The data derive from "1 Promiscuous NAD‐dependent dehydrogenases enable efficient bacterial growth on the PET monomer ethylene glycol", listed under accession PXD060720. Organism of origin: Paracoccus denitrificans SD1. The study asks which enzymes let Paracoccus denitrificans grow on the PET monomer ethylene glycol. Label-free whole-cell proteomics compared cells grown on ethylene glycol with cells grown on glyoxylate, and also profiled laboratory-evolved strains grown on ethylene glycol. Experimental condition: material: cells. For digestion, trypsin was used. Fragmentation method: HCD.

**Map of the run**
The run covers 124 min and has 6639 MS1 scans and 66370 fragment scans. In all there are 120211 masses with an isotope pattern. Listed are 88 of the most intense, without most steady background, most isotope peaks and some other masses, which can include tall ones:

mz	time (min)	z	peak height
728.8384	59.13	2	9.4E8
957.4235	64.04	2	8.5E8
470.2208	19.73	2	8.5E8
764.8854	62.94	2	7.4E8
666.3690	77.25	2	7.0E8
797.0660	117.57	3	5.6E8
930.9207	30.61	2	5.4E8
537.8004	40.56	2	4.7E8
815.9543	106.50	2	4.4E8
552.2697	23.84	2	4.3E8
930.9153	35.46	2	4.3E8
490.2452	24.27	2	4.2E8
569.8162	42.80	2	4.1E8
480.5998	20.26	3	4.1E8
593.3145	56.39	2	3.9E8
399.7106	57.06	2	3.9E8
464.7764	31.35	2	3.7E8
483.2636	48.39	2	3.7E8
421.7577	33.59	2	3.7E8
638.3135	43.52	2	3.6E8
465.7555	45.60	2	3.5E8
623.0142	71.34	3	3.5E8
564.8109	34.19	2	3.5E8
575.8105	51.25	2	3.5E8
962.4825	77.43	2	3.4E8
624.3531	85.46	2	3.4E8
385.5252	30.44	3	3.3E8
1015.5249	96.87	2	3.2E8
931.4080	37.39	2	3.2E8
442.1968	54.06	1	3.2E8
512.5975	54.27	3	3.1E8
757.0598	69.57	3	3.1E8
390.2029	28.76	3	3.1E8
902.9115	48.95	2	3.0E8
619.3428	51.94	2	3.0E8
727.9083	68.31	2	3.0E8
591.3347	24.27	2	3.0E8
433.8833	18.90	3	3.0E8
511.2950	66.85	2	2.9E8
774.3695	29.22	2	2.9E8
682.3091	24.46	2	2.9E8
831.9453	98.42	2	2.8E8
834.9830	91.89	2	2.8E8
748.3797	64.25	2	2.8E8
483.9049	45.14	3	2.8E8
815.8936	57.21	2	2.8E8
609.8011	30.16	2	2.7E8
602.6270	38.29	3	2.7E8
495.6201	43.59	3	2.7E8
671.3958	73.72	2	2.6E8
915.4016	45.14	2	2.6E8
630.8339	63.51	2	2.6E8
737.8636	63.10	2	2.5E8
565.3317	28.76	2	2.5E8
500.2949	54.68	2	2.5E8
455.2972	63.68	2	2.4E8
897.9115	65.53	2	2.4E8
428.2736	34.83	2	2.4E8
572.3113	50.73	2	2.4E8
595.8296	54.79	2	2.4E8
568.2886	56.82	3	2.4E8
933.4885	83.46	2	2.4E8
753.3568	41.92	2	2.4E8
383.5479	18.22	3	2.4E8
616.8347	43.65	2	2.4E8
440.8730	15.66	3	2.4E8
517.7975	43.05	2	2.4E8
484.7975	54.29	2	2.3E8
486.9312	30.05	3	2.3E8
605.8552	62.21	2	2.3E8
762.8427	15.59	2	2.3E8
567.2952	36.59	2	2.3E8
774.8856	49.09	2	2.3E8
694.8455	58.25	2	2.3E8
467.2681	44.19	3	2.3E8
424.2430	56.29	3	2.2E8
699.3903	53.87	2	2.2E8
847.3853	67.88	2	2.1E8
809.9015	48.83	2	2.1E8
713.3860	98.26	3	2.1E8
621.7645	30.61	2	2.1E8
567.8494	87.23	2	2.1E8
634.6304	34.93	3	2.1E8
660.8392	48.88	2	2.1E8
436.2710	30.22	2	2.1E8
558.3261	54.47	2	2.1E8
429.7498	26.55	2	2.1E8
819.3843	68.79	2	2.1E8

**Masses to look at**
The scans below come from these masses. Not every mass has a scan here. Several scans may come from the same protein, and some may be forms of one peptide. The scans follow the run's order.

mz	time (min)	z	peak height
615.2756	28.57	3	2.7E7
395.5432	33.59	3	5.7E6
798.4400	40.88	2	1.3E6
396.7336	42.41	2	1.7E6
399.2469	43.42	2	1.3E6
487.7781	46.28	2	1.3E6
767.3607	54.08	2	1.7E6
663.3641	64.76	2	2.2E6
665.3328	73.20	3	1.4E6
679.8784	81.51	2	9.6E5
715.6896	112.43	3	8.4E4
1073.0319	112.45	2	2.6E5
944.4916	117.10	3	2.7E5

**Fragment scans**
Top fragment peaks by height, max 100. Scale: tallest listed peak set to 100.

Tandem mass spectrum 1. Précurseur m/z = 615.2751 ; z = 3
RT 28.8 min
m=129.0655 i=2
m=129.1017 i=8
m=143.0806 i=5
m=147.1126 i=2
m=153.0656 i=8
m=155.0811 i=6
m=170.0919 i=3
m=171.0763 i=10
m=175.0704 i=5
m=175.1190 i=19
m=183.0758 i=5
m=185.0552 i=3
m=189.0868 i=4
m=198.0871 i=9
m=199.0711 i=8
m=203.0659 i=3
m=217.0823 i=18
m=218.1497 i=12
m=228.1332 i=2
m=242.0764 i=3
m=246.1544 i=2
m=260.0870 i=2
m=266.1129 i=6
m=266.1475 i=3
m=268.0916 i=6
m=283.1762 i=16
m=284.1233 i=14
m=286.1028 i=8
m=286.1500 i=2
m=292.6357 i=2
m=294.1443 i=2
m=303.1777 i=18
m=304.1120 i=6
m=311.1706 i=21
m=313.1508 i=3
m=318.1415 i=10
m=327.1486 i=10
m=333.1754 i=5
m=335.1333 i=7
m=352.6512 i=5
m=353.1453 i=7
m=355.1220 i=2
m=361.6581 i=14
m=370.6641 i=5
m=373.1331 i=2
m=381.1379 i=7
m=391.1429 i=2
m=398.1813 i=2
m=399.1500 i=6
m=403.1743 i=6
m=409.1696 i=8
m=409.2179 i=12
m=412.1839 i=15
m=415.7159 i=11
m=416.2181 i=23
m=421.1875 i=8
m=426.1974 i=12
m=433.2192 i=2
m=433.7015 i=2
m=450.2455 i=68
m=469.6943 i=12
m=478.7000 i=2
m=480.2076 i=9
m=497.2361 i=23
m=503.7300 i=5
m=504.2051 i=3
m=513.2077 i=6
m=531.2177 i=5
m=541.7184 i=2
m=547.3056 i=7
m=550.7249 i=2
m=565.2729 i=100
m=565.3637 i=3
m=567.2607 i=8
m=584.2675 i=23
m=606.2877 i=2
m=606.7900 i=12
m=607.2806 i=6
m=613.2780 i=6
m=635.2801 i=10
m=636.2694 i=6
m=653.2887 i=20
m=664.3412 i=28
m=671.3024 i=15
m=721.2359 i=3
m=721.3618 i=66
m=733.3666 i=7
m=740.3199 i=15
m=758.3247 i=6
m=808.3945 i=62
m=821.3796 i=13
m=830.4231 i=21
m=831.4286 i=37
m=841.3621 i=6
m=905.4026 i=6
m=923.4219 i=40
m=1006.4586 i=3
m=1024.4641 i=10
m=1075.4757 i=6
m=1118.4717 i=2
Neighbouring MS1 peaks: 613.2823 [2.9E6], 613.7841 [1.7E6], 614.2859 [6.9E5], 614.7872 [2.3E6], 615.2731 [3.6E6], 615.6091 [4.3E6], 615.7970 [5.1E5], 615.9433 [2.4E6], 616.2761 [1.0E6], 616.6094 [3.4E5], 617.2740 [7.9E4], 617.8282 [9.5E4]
Top hit: no reliable match

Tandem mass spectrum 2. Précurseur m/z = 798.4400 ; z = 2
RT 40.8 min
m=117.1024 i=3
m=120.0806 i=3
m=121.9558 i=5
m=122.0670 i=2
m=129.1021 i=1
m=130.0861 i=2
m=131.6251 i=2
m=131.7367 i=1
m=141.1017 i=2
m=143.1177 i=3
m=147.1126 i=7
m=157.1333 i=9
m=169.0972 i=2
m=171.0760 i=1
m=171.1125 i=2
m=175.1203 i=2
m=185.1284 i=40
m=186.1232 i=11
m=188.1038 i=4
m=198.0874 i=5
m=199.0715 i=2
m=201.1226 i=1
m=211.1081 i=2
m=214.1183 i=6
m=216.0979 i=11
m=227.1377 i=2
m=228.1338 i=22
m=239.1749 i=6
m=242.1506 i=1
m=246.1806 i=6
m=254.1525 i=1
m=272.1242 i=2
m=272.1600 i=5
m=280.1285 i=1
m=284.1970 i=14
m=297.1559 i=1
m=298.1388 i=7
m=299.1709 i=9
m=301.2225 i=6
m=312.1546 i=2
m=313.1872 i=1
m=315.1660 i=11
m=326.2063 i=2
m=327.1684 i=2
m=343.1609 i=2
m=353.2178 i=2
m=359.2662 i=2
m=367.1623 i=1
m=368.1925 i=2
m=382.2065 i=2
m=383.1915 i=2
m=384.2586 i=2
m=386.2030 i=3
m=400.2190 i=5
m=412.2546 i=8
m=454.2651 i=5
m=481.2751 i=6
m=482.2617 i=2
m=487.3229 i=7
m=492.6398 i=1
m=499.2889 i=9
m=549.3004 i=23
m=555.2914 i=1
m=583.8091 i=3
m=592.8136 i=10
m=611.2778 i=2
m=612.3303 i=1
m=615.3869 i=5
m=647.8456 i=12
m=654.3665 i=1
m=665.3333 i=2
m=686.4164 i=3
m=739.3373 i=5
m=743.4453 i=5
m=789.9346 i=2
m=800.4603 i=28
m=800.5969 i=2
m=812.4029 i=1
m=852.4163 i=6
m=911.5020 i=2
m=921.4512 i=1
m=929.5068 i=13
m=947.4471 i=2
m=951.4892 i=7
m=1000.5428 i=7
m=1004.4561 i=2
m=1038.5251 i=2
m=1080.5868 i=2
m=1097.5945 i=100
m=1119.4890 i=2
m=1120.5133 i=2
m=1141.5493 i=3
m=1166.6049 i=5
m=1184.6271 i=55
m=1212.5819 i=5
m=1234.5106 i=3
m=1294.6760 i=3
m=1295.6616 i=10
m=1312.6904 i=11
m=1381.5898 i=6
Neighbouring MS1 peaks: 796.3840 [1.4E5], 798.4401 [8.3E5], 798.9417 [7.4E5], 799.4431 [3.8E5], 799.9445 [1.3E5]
Top hit: LAVQSPAEGGAQGALVK (99%)
Source protein: N-acetylmuramoyl-L-alanine amidase (Pden_1817, A1B320)
Assignments:
ion	m/z
y1	147.1126
y2	246.1806
y3	359.2662
y5	487.3229
y6	615.3869
y7	686.4164
y8	743.4453
y9	800.4603
y10	929.5068
y11	1000.5428
y12	1097.5945
y12^2	549.3004
y13	1184.6271
y13^2	592.8136
y14	1312.6904
b2	185.1284
b3	284.1970
b4	412.2546
b5	499.2889
y1-H2O	129.1021
y1-NH3	130.0861
y10-H2O	911.5020
y13-H2O	1166.6049
y13-H2O^2	583.8091
y14-H2O	1294.6760
y14-NH3	1295.6616
y14-H2O^2	647.8456
b5-H2O	481.2751
b5-NH3	482.2617
a2	157.1333
a4	384.2586
prec-NH3^2	789.9346
int PA-CO	141.1017
int AV-CO	143.1177
int PA	169.0972
int AV	171.1125
int QS-CO	188.1038
int QS-H2O	198.0874
int QS	216.0979
int VQ	228.1338
int GAL	242.1506
int PAE-H2O	280.1285
int VQS-H2O	297.1559
int PAE	298.1388
int AVQ	299.1709
int VQS	315.1660
int AVQS	386.2030

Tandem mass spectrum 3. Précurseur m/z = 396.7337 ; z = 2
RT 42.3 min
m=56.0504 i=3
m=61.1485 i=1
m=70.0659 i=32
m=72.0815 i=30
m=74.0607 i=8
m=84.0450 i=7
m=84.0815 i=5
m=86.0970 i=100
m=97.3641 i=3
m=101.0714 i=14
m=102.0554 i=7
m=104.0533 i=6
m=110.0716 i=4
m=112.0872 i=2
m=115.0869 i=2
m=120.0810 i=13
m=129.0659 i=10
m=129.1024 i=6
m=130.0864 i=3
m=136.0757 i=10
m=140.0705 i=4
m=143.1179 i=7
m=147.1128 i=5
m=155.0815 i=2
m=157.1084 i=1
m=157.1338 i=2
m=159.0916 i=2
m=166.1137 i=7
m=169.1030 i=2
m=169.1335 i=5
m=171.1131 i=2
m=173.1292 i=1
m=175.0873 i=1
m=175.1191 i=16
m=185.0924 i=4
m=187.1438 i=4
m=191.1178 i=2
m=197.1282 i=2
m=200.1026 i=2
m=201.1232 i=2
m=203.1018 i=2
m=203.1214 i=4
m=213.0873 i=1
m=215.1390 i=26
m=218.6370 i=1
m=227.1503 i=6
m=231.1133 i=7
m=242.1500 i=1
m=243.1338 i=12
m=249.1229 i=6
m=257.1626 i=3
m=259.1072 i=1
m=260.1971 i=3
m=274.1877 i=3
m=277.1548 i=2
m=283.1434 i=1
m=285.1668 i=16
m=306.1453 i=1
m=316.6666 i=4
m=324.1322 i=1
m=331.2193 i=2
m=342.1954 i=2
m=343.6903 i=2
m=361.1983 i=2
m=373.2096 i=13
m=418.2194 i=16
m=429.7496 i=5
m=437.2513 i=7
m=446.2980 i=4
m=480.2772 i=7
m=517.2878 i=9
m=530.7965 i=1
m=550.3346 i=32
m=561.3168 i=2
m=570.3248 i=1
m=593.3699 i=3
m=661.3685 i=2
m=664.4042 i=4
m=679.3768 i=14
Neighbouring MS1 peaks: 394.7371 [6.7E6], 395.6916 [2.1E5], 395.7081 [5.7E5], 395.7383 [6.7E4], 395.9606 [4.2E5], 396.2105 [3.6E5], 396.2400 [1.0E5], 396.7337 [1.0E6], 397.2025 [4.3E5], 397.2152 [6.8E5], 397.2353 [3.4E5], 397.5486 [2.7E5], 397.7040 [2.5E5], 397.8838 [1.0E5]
Top hit: GAAFSVLK (65%)
Source protein: N-acetylmuramoyl-L-alanine amidase (Pden_1817, A1B320), if the peptide is right
Assignments:
ion	m/z
y1	147.1128
y2	260.1971
y4	446.2980
y5	593.3699
y6	664.4042
b2	129.0659
b3	200.1026
y1-H2O	129.1024
y1-NH3	130.0864
y4-NH3^2	215.1390
a2	101.0714
int AFS	306.1453
imm. V	72.0815
imm. K-NH3	84.0815
imm. L/I	86.0970
imm. F	120.0810

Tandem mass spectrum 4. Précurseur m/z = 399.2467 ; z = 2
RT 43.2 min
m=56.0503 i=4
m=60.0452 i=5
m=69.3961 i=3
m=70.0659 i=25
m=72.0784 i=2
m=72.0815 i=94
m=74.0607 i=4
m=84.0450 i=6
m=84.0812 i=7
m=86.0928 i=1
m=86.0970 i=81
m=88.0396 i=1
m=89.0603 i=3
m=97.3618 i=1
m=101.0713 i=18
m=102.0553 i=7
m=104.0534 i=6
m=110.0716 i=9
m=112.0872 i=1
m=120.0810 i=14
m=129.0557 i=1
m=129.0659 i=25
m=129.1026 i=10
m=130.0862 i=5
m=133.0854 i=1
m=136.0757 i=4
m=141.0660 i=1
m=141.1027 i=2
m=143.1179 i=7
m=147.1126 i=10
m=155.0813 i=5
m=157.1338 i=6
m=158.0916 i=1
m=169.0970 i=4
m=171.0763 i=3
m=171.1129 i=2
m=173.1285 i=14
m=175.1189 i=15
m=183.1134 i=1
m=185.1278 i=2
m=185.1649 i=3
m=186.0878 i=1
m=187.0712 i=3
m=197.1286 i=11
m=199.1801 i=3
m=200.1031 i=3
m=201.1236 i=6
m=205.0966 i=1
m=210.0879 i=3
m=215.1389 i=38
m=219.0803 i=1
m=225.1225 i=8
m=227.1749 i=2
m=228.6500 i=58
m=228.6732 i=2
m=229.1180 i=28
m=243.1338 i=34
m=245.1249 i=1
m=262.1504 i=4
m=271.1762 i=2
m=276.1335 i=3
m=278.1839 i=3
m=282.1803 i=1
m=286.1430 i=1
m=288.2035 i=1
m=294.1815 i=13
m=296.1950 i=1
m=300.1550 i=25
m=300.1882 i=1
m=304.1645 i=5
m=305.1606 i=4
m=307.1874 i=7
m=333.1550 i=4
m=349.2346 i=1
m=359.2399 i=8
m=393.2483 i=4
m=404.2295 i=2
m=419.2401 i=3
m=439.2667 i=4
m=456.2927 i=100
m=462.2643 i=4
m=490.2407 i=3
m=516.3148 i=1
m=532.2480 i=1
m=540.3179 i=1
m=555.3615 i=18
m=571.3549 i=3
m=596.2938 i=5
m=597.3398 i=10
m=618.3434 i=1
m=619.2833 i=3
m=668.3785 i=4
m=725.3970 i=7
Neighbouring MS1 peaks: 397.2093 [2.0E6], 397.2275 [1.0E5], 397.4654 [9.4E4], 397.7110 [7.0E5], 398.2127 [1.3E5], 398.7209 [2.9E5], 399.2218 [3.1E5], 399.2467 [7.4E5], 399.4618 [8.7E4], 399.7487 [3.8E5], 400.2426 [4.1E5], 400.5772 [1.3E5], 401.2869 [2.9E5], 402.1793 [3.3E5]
Top hit: ELVPALR (98%)
Source protein: N-acetylmuramoyl-L-alanine amidase (Pden_1817, A1B320)
Assignments:
ion	m/z
y1	175.1189
y2	288.2035
y3	359.2399
y4	456.2927
y4^2	228.6500
y5	555.3615
y5^2	278.1839
b2	243.1338
y1-NH3	158.0916
y2-NH3	271.1762
y4-NH3	439.2667
b2-H2O	225.1225
a1	102.0553
a2	215.1389
int PA-CO	141.1027
int AL-CO	157.1338
int PA	169.0970
int AL	185.1278
int VP	197.1286
int PAL	282.1803
imm. P	70.0659
imm. V	72.0815
imm. E-H2O	84.0450
imm. L/I	86.0970
imm. R-NH3	112.0872
Probably co-isolated: AGAGFVFK (2+, m/z 398.72): b2 129.0659, y1 147.1126, b3 200.1031, y2 294.1815, y3 393.2483, y4 540.3179, y5 597.3398, y6 668.3785, y7 725.3970

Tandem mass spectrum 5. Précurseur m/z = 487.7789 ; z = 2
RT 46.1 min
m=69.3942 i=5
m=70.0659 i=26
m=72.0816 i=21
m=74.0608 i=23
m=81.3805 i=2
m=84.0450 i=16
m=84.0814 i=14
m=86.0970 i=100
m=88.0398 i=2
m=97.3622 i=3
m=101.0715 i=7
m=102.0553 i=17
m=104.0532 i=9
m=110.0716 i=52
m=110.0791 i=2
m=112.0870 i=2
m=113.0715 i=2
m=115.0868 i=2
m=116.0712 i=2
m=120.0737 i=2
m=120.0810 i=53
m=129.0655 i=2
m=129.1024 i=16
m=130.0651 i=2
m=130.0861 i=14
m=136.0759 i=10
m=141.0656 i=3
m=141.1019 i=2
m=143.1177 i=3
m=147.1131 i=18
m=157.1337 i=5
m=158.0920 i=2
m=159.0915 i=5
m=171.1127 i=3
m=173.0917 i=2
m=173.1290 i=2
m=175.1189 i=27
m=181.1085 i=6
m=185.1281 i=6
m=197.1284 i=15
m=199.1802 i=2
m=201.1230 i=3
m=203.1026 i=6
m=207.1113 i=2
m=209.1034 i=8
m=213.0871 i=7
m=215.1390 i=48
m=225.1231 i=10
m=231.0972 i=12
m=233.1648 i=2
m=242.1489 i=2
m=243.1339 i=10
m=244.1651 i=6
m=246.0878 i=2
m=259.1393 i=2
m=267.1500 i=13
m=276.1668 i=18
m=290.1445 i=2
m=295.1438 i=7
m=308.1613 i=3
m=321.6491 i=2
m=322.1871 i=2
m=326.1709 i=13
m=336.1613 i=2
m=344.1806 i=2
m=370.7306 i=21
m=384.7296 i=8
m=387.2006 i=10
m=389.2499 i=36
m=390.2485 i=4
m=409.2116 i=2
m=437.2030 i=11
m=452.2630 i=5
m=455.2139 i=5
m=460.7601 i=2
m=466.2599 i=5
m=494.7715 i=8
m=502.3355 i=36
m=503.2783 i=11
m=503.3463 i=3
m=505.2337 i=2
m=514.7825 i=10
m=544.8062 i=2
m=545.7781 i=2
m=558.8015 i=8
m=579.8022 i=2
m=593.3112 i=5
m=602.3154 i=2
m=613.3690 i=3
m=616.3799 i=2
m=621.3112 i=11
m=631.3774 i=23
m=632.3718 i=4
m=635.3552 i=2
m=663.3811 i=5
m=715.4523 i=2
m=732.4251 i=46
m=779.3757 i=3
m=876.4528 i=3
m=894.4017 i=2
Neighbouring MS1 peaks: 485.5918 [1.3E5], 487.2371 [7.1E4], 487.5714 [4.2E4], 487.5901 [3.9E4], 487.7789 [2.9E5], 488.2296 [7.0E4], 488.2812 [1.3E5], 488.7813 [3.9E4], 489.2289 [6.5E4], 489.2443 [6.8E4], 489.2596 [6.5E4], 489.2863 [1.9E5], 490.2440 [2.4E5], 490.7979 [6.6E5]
Top hit: ELTEILTR (99%)
Source protein: N-acetylmuramoyl-L-alanine amidase (Pden_1817, A1B320)
Assignments:
ion	m/z
y1	175.1189
y2	276.1668
y3	389.2499
y4	502.3355
y5	631.3774
y6	732.4251
b2	243.1339
b3	344.1806
y1-NH3	158.0920
y2-NH3	259.1393
y5-H2O	613.3690
b2-H2O	225.1231
b3-H2O	326.1709
b4-H2O	455.2139
a1	102.0553
a2	215.1390
int TE-CO	203.1026
int TE-H2O	213.0871
int TE	231.0972
imm. T	74.0608
imm. E-H2O	84.0450
imm. L/I	86.0970
imm. R-NH3	112.0870

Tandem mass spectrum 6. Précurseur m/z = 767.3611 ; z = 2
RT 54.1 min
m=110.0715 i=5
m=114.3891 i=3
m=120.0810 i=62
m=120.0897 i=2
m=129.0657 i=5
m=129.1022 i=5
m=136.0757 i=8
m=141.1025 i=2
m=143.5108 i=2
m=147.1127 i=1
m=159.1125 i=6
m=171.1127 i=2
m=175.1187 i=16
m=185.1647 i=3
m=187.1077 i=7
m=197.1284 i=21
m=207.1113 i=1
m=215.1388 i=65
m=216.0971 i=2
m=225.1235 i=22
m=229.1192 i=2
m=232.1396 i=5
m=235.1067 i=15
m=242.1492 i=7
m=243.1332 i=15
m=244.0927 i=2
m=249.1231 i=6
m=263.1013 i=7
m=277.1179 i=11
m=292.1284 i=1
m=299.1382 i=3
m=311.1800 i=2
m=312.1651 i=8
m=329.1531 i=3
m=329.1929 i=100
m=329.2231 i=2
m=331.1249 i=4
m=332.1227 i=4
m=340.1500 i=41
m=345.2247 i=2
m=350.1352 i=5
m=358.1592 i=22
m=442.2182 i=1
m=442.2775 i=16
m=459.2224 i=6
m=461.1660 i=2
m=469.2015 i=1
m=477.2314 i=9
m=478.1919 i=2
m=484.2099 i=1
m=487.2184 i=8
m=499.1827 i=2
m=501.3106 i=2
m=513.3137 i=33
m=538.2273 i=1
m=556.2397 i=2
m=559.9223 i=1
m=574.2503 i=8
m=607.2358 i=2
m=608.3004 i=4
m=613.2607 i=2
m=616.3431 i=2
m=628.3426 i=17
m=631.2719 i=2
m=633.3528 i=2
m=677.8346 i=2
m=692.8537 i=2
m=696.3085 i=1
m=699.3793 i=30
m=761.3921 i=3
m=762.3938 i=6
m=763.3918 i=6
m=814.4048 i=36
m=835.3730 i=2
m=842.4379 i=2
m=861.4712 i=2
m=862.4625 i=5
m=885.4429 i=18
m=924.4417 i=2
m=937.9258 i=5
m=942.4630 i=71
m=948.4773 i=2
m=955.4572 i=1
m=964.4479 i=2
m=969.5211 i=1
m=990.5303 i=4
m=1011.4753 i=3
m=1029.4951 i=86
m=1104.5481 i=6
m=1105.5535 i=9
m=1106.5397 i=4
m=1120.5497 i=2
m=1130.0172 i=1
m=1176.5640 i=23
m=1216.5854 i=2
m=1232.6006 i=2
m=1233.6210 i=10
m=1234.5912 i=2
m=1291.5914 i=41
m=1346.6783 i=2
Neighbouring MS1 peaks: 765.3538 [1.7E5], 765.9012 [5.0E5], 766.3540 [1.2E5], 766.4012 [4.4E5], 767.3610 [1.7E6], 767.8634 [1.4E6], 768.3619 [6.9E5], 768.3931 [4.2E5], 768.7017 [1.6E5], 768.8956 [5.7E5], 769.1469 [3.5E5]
Top hit: EIDFSGADADALPGR (99%)
Source protein: N-acetylmuramoyl-L-alanine amidase (Pden_1817, A1B320)
Assignments:
ion	m/z
y1	175.1187
y2	232.1396
y3	329.1929
y4	442.2775
y5	513.3137
y6	628.3426
y7	699.3793
y8	814.4048
y9	885.4429
y10	942.4630
y11	1029.4951
y12	1176.5640
y13	1291.5914
b2	243.1332
b3	358.1592
y3-H2O	311.1800
y3-NH3	312.1651
y11-H2O	1011.4753
b2-H2O	225.1235
b3-H2O	340.1500
b4-H2O	487.2184
b5-H2O	574.2503
b6-H2O	631.2719
a2	215.1388
int GA	129.0657
int FS-CO	207.1113
int SGA	216.0971
int ID	229.1192
int FS	235.1067
int GAD	244.0927
int DF	263.1013
int FSG	292.1284
int SGAD	331.1249
int DFS-H2O	332.1227
int DFS	350.1352
imm. F	120.0810

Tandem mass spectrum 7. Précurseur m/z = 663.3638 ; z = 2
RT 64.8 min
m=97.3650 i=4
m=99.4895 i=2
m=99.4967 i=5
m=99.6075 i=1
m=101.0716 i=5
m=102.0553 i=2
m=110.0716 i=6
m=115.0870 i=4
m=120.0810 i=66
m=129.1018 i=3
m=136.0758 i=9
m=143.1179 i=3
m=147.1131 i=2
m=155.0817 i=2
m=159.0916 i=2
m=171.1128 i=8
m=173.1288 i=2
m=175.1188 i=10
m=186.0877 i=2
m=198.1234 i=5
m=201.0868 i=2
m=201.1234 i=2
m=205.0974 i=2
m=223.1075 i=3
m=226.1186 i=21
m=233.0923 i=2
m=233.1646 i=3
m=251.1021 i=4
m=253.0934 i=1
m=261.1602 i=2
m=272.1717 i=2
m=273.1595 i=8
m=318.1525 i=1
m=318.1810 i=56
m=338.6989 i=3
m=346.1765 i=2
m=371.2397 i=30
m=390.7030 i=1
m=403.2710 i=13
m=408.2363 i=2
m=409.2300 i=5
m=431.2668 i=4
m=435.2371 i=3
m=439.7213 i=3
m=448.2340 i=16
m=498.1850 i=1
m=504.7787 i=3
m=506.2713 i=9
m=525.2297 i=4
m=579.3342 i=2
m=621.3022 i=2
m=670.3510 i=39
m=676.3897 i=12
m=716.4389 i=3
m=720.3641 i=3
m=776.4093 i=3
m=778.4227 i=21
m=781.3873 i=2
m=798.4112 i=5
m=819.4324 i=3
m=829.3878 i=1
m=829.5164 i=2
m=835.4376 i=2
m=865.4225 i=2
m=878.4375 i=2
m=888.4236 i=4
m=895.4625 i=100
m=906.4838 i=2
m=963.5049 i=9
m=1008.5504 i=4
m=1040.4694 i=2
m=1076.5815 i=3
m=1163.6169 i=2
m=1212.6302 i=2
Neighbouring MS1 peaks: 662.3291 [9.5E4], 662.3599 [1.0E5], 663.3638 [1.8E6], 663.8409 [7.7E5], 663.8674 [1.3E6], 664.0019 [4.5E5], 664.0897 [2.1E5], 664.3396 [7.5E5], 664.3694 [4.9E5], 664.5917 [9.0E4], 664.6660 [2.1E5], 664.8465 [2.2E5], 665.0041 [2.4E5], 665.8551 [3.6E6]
Top hit: LGFLPQPSDPVR (99%)
Source protein: Short chain enoyl-CoA hydratase / Enoyl-CoA hydratase (Pden_2685, A1B5H8)
Assignments:
ion	m/z
y1	175.1188
y3	371.2397
y6	670.3510
y7	798.4112
y8	895.4625
y8^2	448.2340
y9	1008.5504
y9^2	504.7787
y11	1212.6302
b2	171.1128
b3	318.1810
b4	431.2668
y7-NH3	781.3873
y7-H2O^2	390.7030
y8-NH3	878.4375
y8-NH3^2	439.7213
a2	143.1179
a4	403.2710
int PQ-CO	198.1234
int GF	205.0974
int PQ	226.1186
int FL-CO	233.1646
int FL	261.1602
int PQPSD	525.2297
imm. Q	101.0716
imm. F	120.0810
Probably co-isolated: YSLGQPFVYPR (2+, m/z 663.84): b2 251.1021, y2 272.1717, y3 435.2371, y6 778.4227, y7 906.4838, y8 963.5049, y9 1076.5815, y10 1163.6169

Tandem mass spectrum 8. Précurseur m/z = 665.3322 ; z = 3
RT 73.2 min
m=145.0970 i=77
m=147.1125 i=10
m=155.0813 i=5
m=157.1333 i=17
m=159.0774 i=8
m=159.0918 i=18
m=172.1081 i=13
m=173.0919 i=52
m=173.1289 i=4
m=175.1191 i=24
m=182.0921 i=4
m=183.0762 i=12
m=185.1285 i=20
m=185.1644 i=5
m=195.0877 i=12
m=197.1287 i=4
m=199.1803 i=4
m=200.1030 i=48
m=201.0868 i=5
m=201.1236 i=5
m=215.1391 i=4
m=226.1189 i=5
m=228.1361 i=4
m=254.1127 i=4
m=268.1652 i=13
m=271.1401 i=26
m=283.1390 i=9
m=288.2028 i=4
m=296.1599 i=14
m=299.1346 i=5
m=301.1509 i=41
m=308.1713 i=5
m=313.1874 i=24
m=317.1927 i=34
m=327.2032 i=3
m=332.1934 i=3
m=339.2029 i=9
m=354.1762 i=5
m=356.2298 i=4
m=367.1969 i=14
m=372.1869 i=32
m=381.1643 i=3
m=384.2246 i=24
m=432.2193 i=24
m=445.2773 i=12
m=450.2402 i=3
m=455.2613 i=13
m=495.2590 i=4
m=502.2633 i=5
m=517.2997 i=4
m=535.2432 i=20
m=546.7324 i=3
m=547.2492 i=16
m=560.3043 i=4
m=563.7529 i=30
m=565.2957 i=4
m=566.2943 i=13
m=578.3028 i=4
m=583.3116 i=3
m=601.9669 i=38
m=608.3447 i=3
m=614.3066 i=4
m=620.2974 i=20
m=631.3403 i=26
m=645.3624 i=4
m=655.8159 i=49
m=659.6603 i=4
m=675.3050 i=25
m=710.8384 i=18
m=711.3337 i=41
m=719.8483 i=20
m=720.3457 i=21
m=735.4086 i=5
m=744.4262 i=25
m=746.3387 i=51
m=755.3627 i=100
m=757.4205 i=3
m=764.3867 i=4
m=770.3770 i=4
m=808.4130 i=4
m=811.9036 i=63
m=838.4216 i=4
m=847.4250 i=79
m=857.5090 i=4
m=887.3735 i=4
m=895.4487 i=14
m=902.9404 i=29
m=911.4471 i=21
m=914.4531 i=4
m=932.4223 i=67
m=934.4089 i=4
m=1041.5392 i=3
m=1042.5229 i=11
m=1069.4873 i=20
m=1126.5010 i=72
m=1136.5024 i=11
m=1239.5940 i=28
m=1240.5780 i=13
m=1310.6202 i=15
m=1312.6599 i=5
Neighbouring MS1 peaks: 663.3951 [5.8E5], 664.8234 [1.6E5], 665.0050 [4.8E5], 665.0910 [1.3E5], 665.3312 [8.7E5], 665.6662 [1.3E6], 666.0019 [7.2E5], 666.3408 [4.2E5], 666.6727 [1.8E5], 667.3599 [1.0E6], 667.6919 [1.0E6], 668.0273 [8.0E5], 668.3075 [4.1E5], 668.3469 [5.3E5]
Top hit: TAQALAQAIGHWAQDDAAR (99%)
Source protein: N-acetylmuramoyl-L-alanine amidase (Pden_1817, A1B320)
Assignments:
ion	m/z
y1	175.1191
y3	317.1927
y4	432.2193
y5	547.2492
y6	675.3050
y7	746.3387
y8	932.4223
y9	1069.4873
y9^2	535.2432
y10	1126.5010
y10^2	563.7529
y11	1239.5940
y11^2	620.2974
y12	1310.6202
y12^2	655.8159
y13^2	719.8483
y14^2	755.3627
y15^2	811.9036
y16^2	847.4250
y17^2	911.4471
b2	173.0919
b3	301.1509
b4	372.1869
y13-H2O^2	710.8384
y13-NH3^2	711.3337
y16-H2O^2	838.4216
y17-NH3^2	902.9404
b2-H2O	155.0813
b3-H2O	283.1390
b4-H2O	354.1762
a2	145.0970
prec-NH3^3	659.6603
int AL-CO	157.1333
int AQ-CO	172.1081
int AL	185.1285
int GH	195.0877
int AQ	200.1030
int AQA	271.1401
int IGH	308.1713
int QAL	313.1874
int GHW	381.1643
int AQAL	384.2246
imm. W	159.0918
y13^2+i	720.3457

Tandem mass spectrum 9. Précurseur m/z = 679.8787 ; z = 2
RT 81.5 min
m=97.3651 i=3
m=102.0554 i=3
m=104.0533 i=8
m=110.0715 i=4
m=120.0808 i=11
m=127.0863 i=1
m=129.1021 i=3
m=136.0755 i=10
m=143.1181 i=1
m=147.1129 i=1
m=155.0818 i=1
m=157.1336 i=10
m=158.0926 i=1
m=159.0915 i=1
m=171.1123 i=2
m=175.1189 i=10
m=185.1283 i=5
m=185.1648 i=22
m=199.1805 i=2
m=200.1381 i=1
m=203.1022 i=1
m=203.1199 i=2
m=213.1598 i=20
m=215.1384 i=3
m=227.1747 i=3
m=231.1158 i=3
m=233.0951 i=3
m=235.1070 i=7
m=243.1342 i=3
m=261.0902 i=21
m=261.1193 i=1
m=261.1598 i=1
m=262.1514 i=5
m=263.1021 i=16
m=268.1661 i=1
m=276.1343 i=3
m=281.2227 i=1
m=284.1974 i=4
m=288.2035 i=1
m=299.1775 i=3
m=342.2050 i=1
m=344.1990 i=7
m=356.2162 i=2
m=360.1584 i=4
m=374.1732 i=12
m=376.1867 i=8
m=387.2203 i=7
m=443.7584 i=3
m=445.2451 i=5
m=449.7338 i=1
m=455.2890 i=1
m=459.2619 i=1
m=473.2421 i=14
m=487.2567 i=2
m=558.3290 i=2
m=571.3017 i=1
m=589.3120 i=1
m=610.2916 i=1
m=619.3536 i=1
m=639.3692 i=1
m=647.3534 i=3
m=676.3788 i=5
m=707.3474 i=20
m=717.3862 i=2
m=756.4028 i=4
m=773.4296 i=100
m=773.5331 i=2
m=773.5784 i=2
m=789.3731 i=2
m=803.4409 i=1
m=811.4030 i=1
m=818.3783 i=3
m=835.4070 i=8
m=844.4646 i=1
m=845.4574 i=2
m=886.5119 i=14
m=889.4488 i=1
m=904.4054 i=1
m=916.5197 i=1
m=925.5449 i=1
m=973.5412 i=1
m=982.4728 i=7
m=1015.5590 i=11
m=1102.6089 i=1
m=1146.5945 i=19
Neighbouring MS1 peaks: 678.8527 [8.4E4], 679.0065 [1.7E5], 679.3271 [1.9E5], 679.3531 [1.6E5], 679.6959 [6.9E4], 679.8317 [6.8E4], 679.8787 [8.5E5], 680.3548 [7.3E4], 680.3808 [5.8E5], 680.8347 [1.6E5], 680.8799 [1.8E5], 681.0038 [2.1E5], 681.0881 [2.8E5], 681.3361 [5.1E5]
Top hit: LVMELPGPYALR (99%)
Source protein: N-acetylmuramoyl-L-alanine amidase (Pden_1817, A1B320)
Assignments:
ion	m/z
y1	175.1189
y2	288.2035
y5	619.3536
y6	676.3788
y7	773.4296
y7^2	387.2203
y8	886.5119
y8^2	443.7584
y9	1015.5590
y10	1146.5945
b2	213.1598
b3	344.1990
b4	473.2421
y1-NH3	158.0926
y7-NH3	756.4028
a2	185.1648
a4	445.2451
int PG-CO	127.0863
int PG	155.0818
int AL-CO	157.1336
int AL	185.1283
int VM-CO	203.1199
int EL-CO	215.1384
int VM	231.1158
int ME-CO	233.0951
int YA	235.1070
int EL	243.1342
int ME	261.0902
int LPG	268.1661
int VME	360.1584
int MEL	374.1732
imm. E	102.0554
imm. M	104.0533
imm. Y	136.0755

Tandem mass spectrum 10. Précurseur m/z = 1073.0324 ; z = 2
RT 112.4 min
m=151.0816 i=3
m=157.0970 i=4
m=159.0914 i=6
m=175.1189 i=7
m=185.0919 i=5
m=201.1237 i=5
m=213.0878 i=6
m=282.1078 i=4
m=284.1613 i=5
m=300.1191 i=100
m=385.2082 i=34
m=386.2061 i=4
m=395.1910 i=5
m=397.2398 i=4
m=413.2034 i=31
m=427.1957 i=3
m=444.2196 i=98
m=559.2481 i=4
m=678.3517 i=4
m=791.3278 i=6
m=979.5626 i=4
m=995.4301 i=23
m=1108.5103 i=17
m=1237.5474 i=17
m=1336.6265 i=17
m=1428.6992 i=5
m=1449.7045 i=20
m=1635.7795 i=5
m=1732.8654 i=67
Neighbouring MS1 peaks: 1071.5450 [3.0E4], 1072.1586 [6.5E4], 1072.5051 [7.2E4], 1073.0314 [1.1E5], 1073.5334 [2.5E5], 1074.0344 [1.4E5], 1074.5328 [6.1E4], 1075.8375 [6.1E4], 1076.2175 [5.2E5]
Top hit: SPDIPSVLVELGFMTDPGDR (99%)
Source protein: N-acetylmuramoyl-L-alanine amidase (Pden_1817, A1B320)
Assignments:
ion	m/z
y1	175.1189
y4	444.2196
y5	559.2481
y7	791.3278
y9	995.4301
y10	1108.5103
y11	1237.5474
y12	1336.6265
y13	1449.7045
y16	1732.8654
b2	185.0919
b3	300.1191
b4	413.2034
y4-NH3	427.1957
b3-H2O	282.1078
b4-H2O	395.1910
b7-H2O	678.3517
a2	157.0970
a4	385.2082
int PD	213.0878
int PSV	284.1613

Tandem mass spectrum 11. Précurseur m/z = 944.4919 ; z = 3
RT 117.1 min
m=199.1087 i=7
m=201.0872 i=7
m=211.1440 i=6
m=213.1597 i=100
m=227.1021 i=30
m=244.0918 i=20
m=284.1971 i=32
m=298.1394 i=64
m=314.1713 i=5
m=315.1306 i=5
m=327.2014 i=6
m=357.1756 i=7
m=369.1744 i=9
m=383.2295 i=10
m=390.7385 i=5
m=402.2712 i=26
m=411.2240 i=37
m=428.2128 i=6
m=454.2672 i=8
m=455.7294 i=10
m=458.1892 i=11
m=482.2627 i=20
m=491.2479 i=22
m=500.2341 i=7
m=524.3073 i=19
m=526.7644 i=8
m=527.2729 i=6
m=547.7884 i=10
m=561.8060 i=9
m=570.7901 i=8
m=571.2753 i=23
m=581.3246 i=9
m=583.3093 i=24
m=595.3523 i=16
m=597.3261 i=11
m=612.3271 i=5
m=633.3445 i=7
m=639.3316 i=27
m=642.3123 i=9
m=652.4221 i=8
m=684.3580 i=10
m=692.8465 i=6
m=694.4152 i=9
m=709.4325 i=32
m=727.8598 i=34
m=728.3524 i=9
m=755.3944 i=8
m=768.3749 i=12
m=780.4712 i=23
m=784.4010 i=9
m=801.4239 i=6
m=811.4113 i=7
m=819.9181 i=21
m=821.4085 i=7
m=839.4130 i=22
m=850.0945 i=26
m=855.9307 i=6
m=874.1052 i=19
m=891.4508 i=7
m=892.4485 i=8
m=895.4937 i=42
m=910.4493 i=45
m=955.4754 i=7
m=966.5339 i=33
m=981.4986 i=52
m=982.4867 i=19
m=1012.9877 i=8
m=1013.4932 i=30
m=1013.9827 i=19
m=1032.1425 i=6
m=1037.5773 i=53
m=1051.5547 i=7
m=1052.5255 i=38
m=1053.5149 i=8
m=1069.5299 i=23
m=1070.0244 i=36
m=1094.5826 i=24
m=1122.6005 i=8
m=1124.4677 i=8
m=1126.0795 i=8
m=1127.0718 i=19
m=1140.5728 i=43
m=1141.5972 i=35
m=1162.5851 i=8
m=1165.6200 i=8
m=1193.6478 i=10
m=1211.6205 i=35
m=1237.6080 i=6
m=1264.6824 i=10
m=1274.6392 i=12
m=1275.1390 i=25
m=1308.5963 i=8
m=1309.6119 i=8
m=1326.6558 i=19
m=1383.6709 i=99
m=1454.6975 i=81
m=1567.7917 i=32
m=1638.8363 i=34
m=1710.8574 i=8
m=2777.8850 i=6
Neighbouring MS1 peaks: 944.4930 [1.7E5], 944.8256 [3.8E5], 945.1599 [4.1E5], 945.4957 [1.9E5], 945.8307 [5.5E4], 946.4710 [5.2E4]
Top hit: LVAPEALLDEAAALAGDACAADAGHIAAIK (90%)
Source protein: Short chain enoyl-CoA hydratase / Enoyl-CoA hydratase (Pden_2685, A1B5H8)
Assignments:
ion	m/z
y4	402.2712
y6	652.4221
y7	709.4325
y8	780.4712
y8^2	390.7385
y9	895.4937
y10	966.5339
y11	1037.5773
y12	1140.5728
y12^2	570.7901
y13	1211.6205
y14	1326.6558
y15	1383.6709
y16	1454.6975
y16^2	727.8598
y17	1567.7917
y17^2	784.4010
y18	1638.8363
y18^2	819.9181
y21^2	955.4754
y22^2	1012.9877
y23^2	1069.5299
y24^2	1126.0795
y27^2	1274.6392
y27^3	850.0945
b2	213.1597
b3	284.1971
b6	581.3246
b7	694.4152
b10	1051.5547
b11	1122.6005
b12	1193.6478
b13	1264.6824
y14-NH3	1309.6119
y18-NH3^2	811.4113
int PE-CO	199.1087
int EA	201.0872
int PE	227.1021
int AGD	244.0918
int APE	298.1394
int EAL	314.1713
int AGDA	315.1306
int AAAL	327.2014
int LAGD	357.1756
int APEA	369.1744
int PEAL	411.2240
int PEALL	524.3073
int PEALLD	639.3316
y23^2+i	1070.0244
y27^2+i	1275.1390

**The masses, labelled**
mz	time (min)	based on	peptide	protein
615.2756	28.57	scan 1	unknown	-
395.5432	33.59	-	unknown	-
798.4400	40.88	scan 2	LAVQSPAEGGAQGALVK	N-acetylmuramoyl-L-alanine amidase (A1B320)
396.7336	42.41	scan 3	GAAFSVLK (uncertain)	N-acetylmuramoyl-L-alanine amidase (A1B320), if the peptide is right
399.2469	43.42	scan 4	ELVPALR	N-acetylmuramoyl-L-alanine amidase (A1B320)
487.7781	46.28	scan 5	ELTEILTR	N-acetylmuramoyl-L-alanine amidase (A1B320)
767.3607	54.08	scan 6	EIDFSGADADALPGR	N-acetylmuramoyl-L-alanine amidase (A1B320)
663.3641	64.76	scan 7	LGFLPQPSDPVR	Short chain enoyl-CoA hydratase / Enoyl-CoA hydratase (A1B5H8)
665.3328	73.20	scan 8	TAQALAQAIGHWAQDDAAR	N-acetylmuramoyl-L-alanine amidase (A1B320)
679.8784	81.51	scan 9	LVMELPGPYALR	N-acetylmuramoyl-L-alanine amidase (A1B320)
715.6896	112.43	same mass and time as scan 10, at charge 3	SPDIPSVLVELGFMTDPGDR	N-acetylmuramoyl-L-alanine amidase (A1B320)
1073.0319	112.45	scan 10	SPDIPSVLVELGFMTDPGDR	N-acetylmuramoyl-L-alanine amidase (A1B320)
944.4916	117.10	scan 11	LVAPEALLDEAAALAGDACAADAGHIAAIK	Short chain enoyl-CoA hydratase / Enoyl-CoA hydratase (A1B5H8)

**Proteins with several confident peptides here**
- Scans 2, 4, 5, 6, 8, 9 and 10: 7 peptides of N-acetylmuramoyl-L-alanine amidase (Pden_1817, A1B320). These scans cover residues 78-99, 110-138, 213-220, 356-375 and 387-405 of its 411 residues. Scan 3 may belong here too.
- Scans 7 and 11: 2 peptides of Short chain enoyl-CoA hydratase / Enoyl-CoA hydratase (Pden_2685, A1B5H8). These scans cover residues 128-139 and 173-202 of its 206 residues.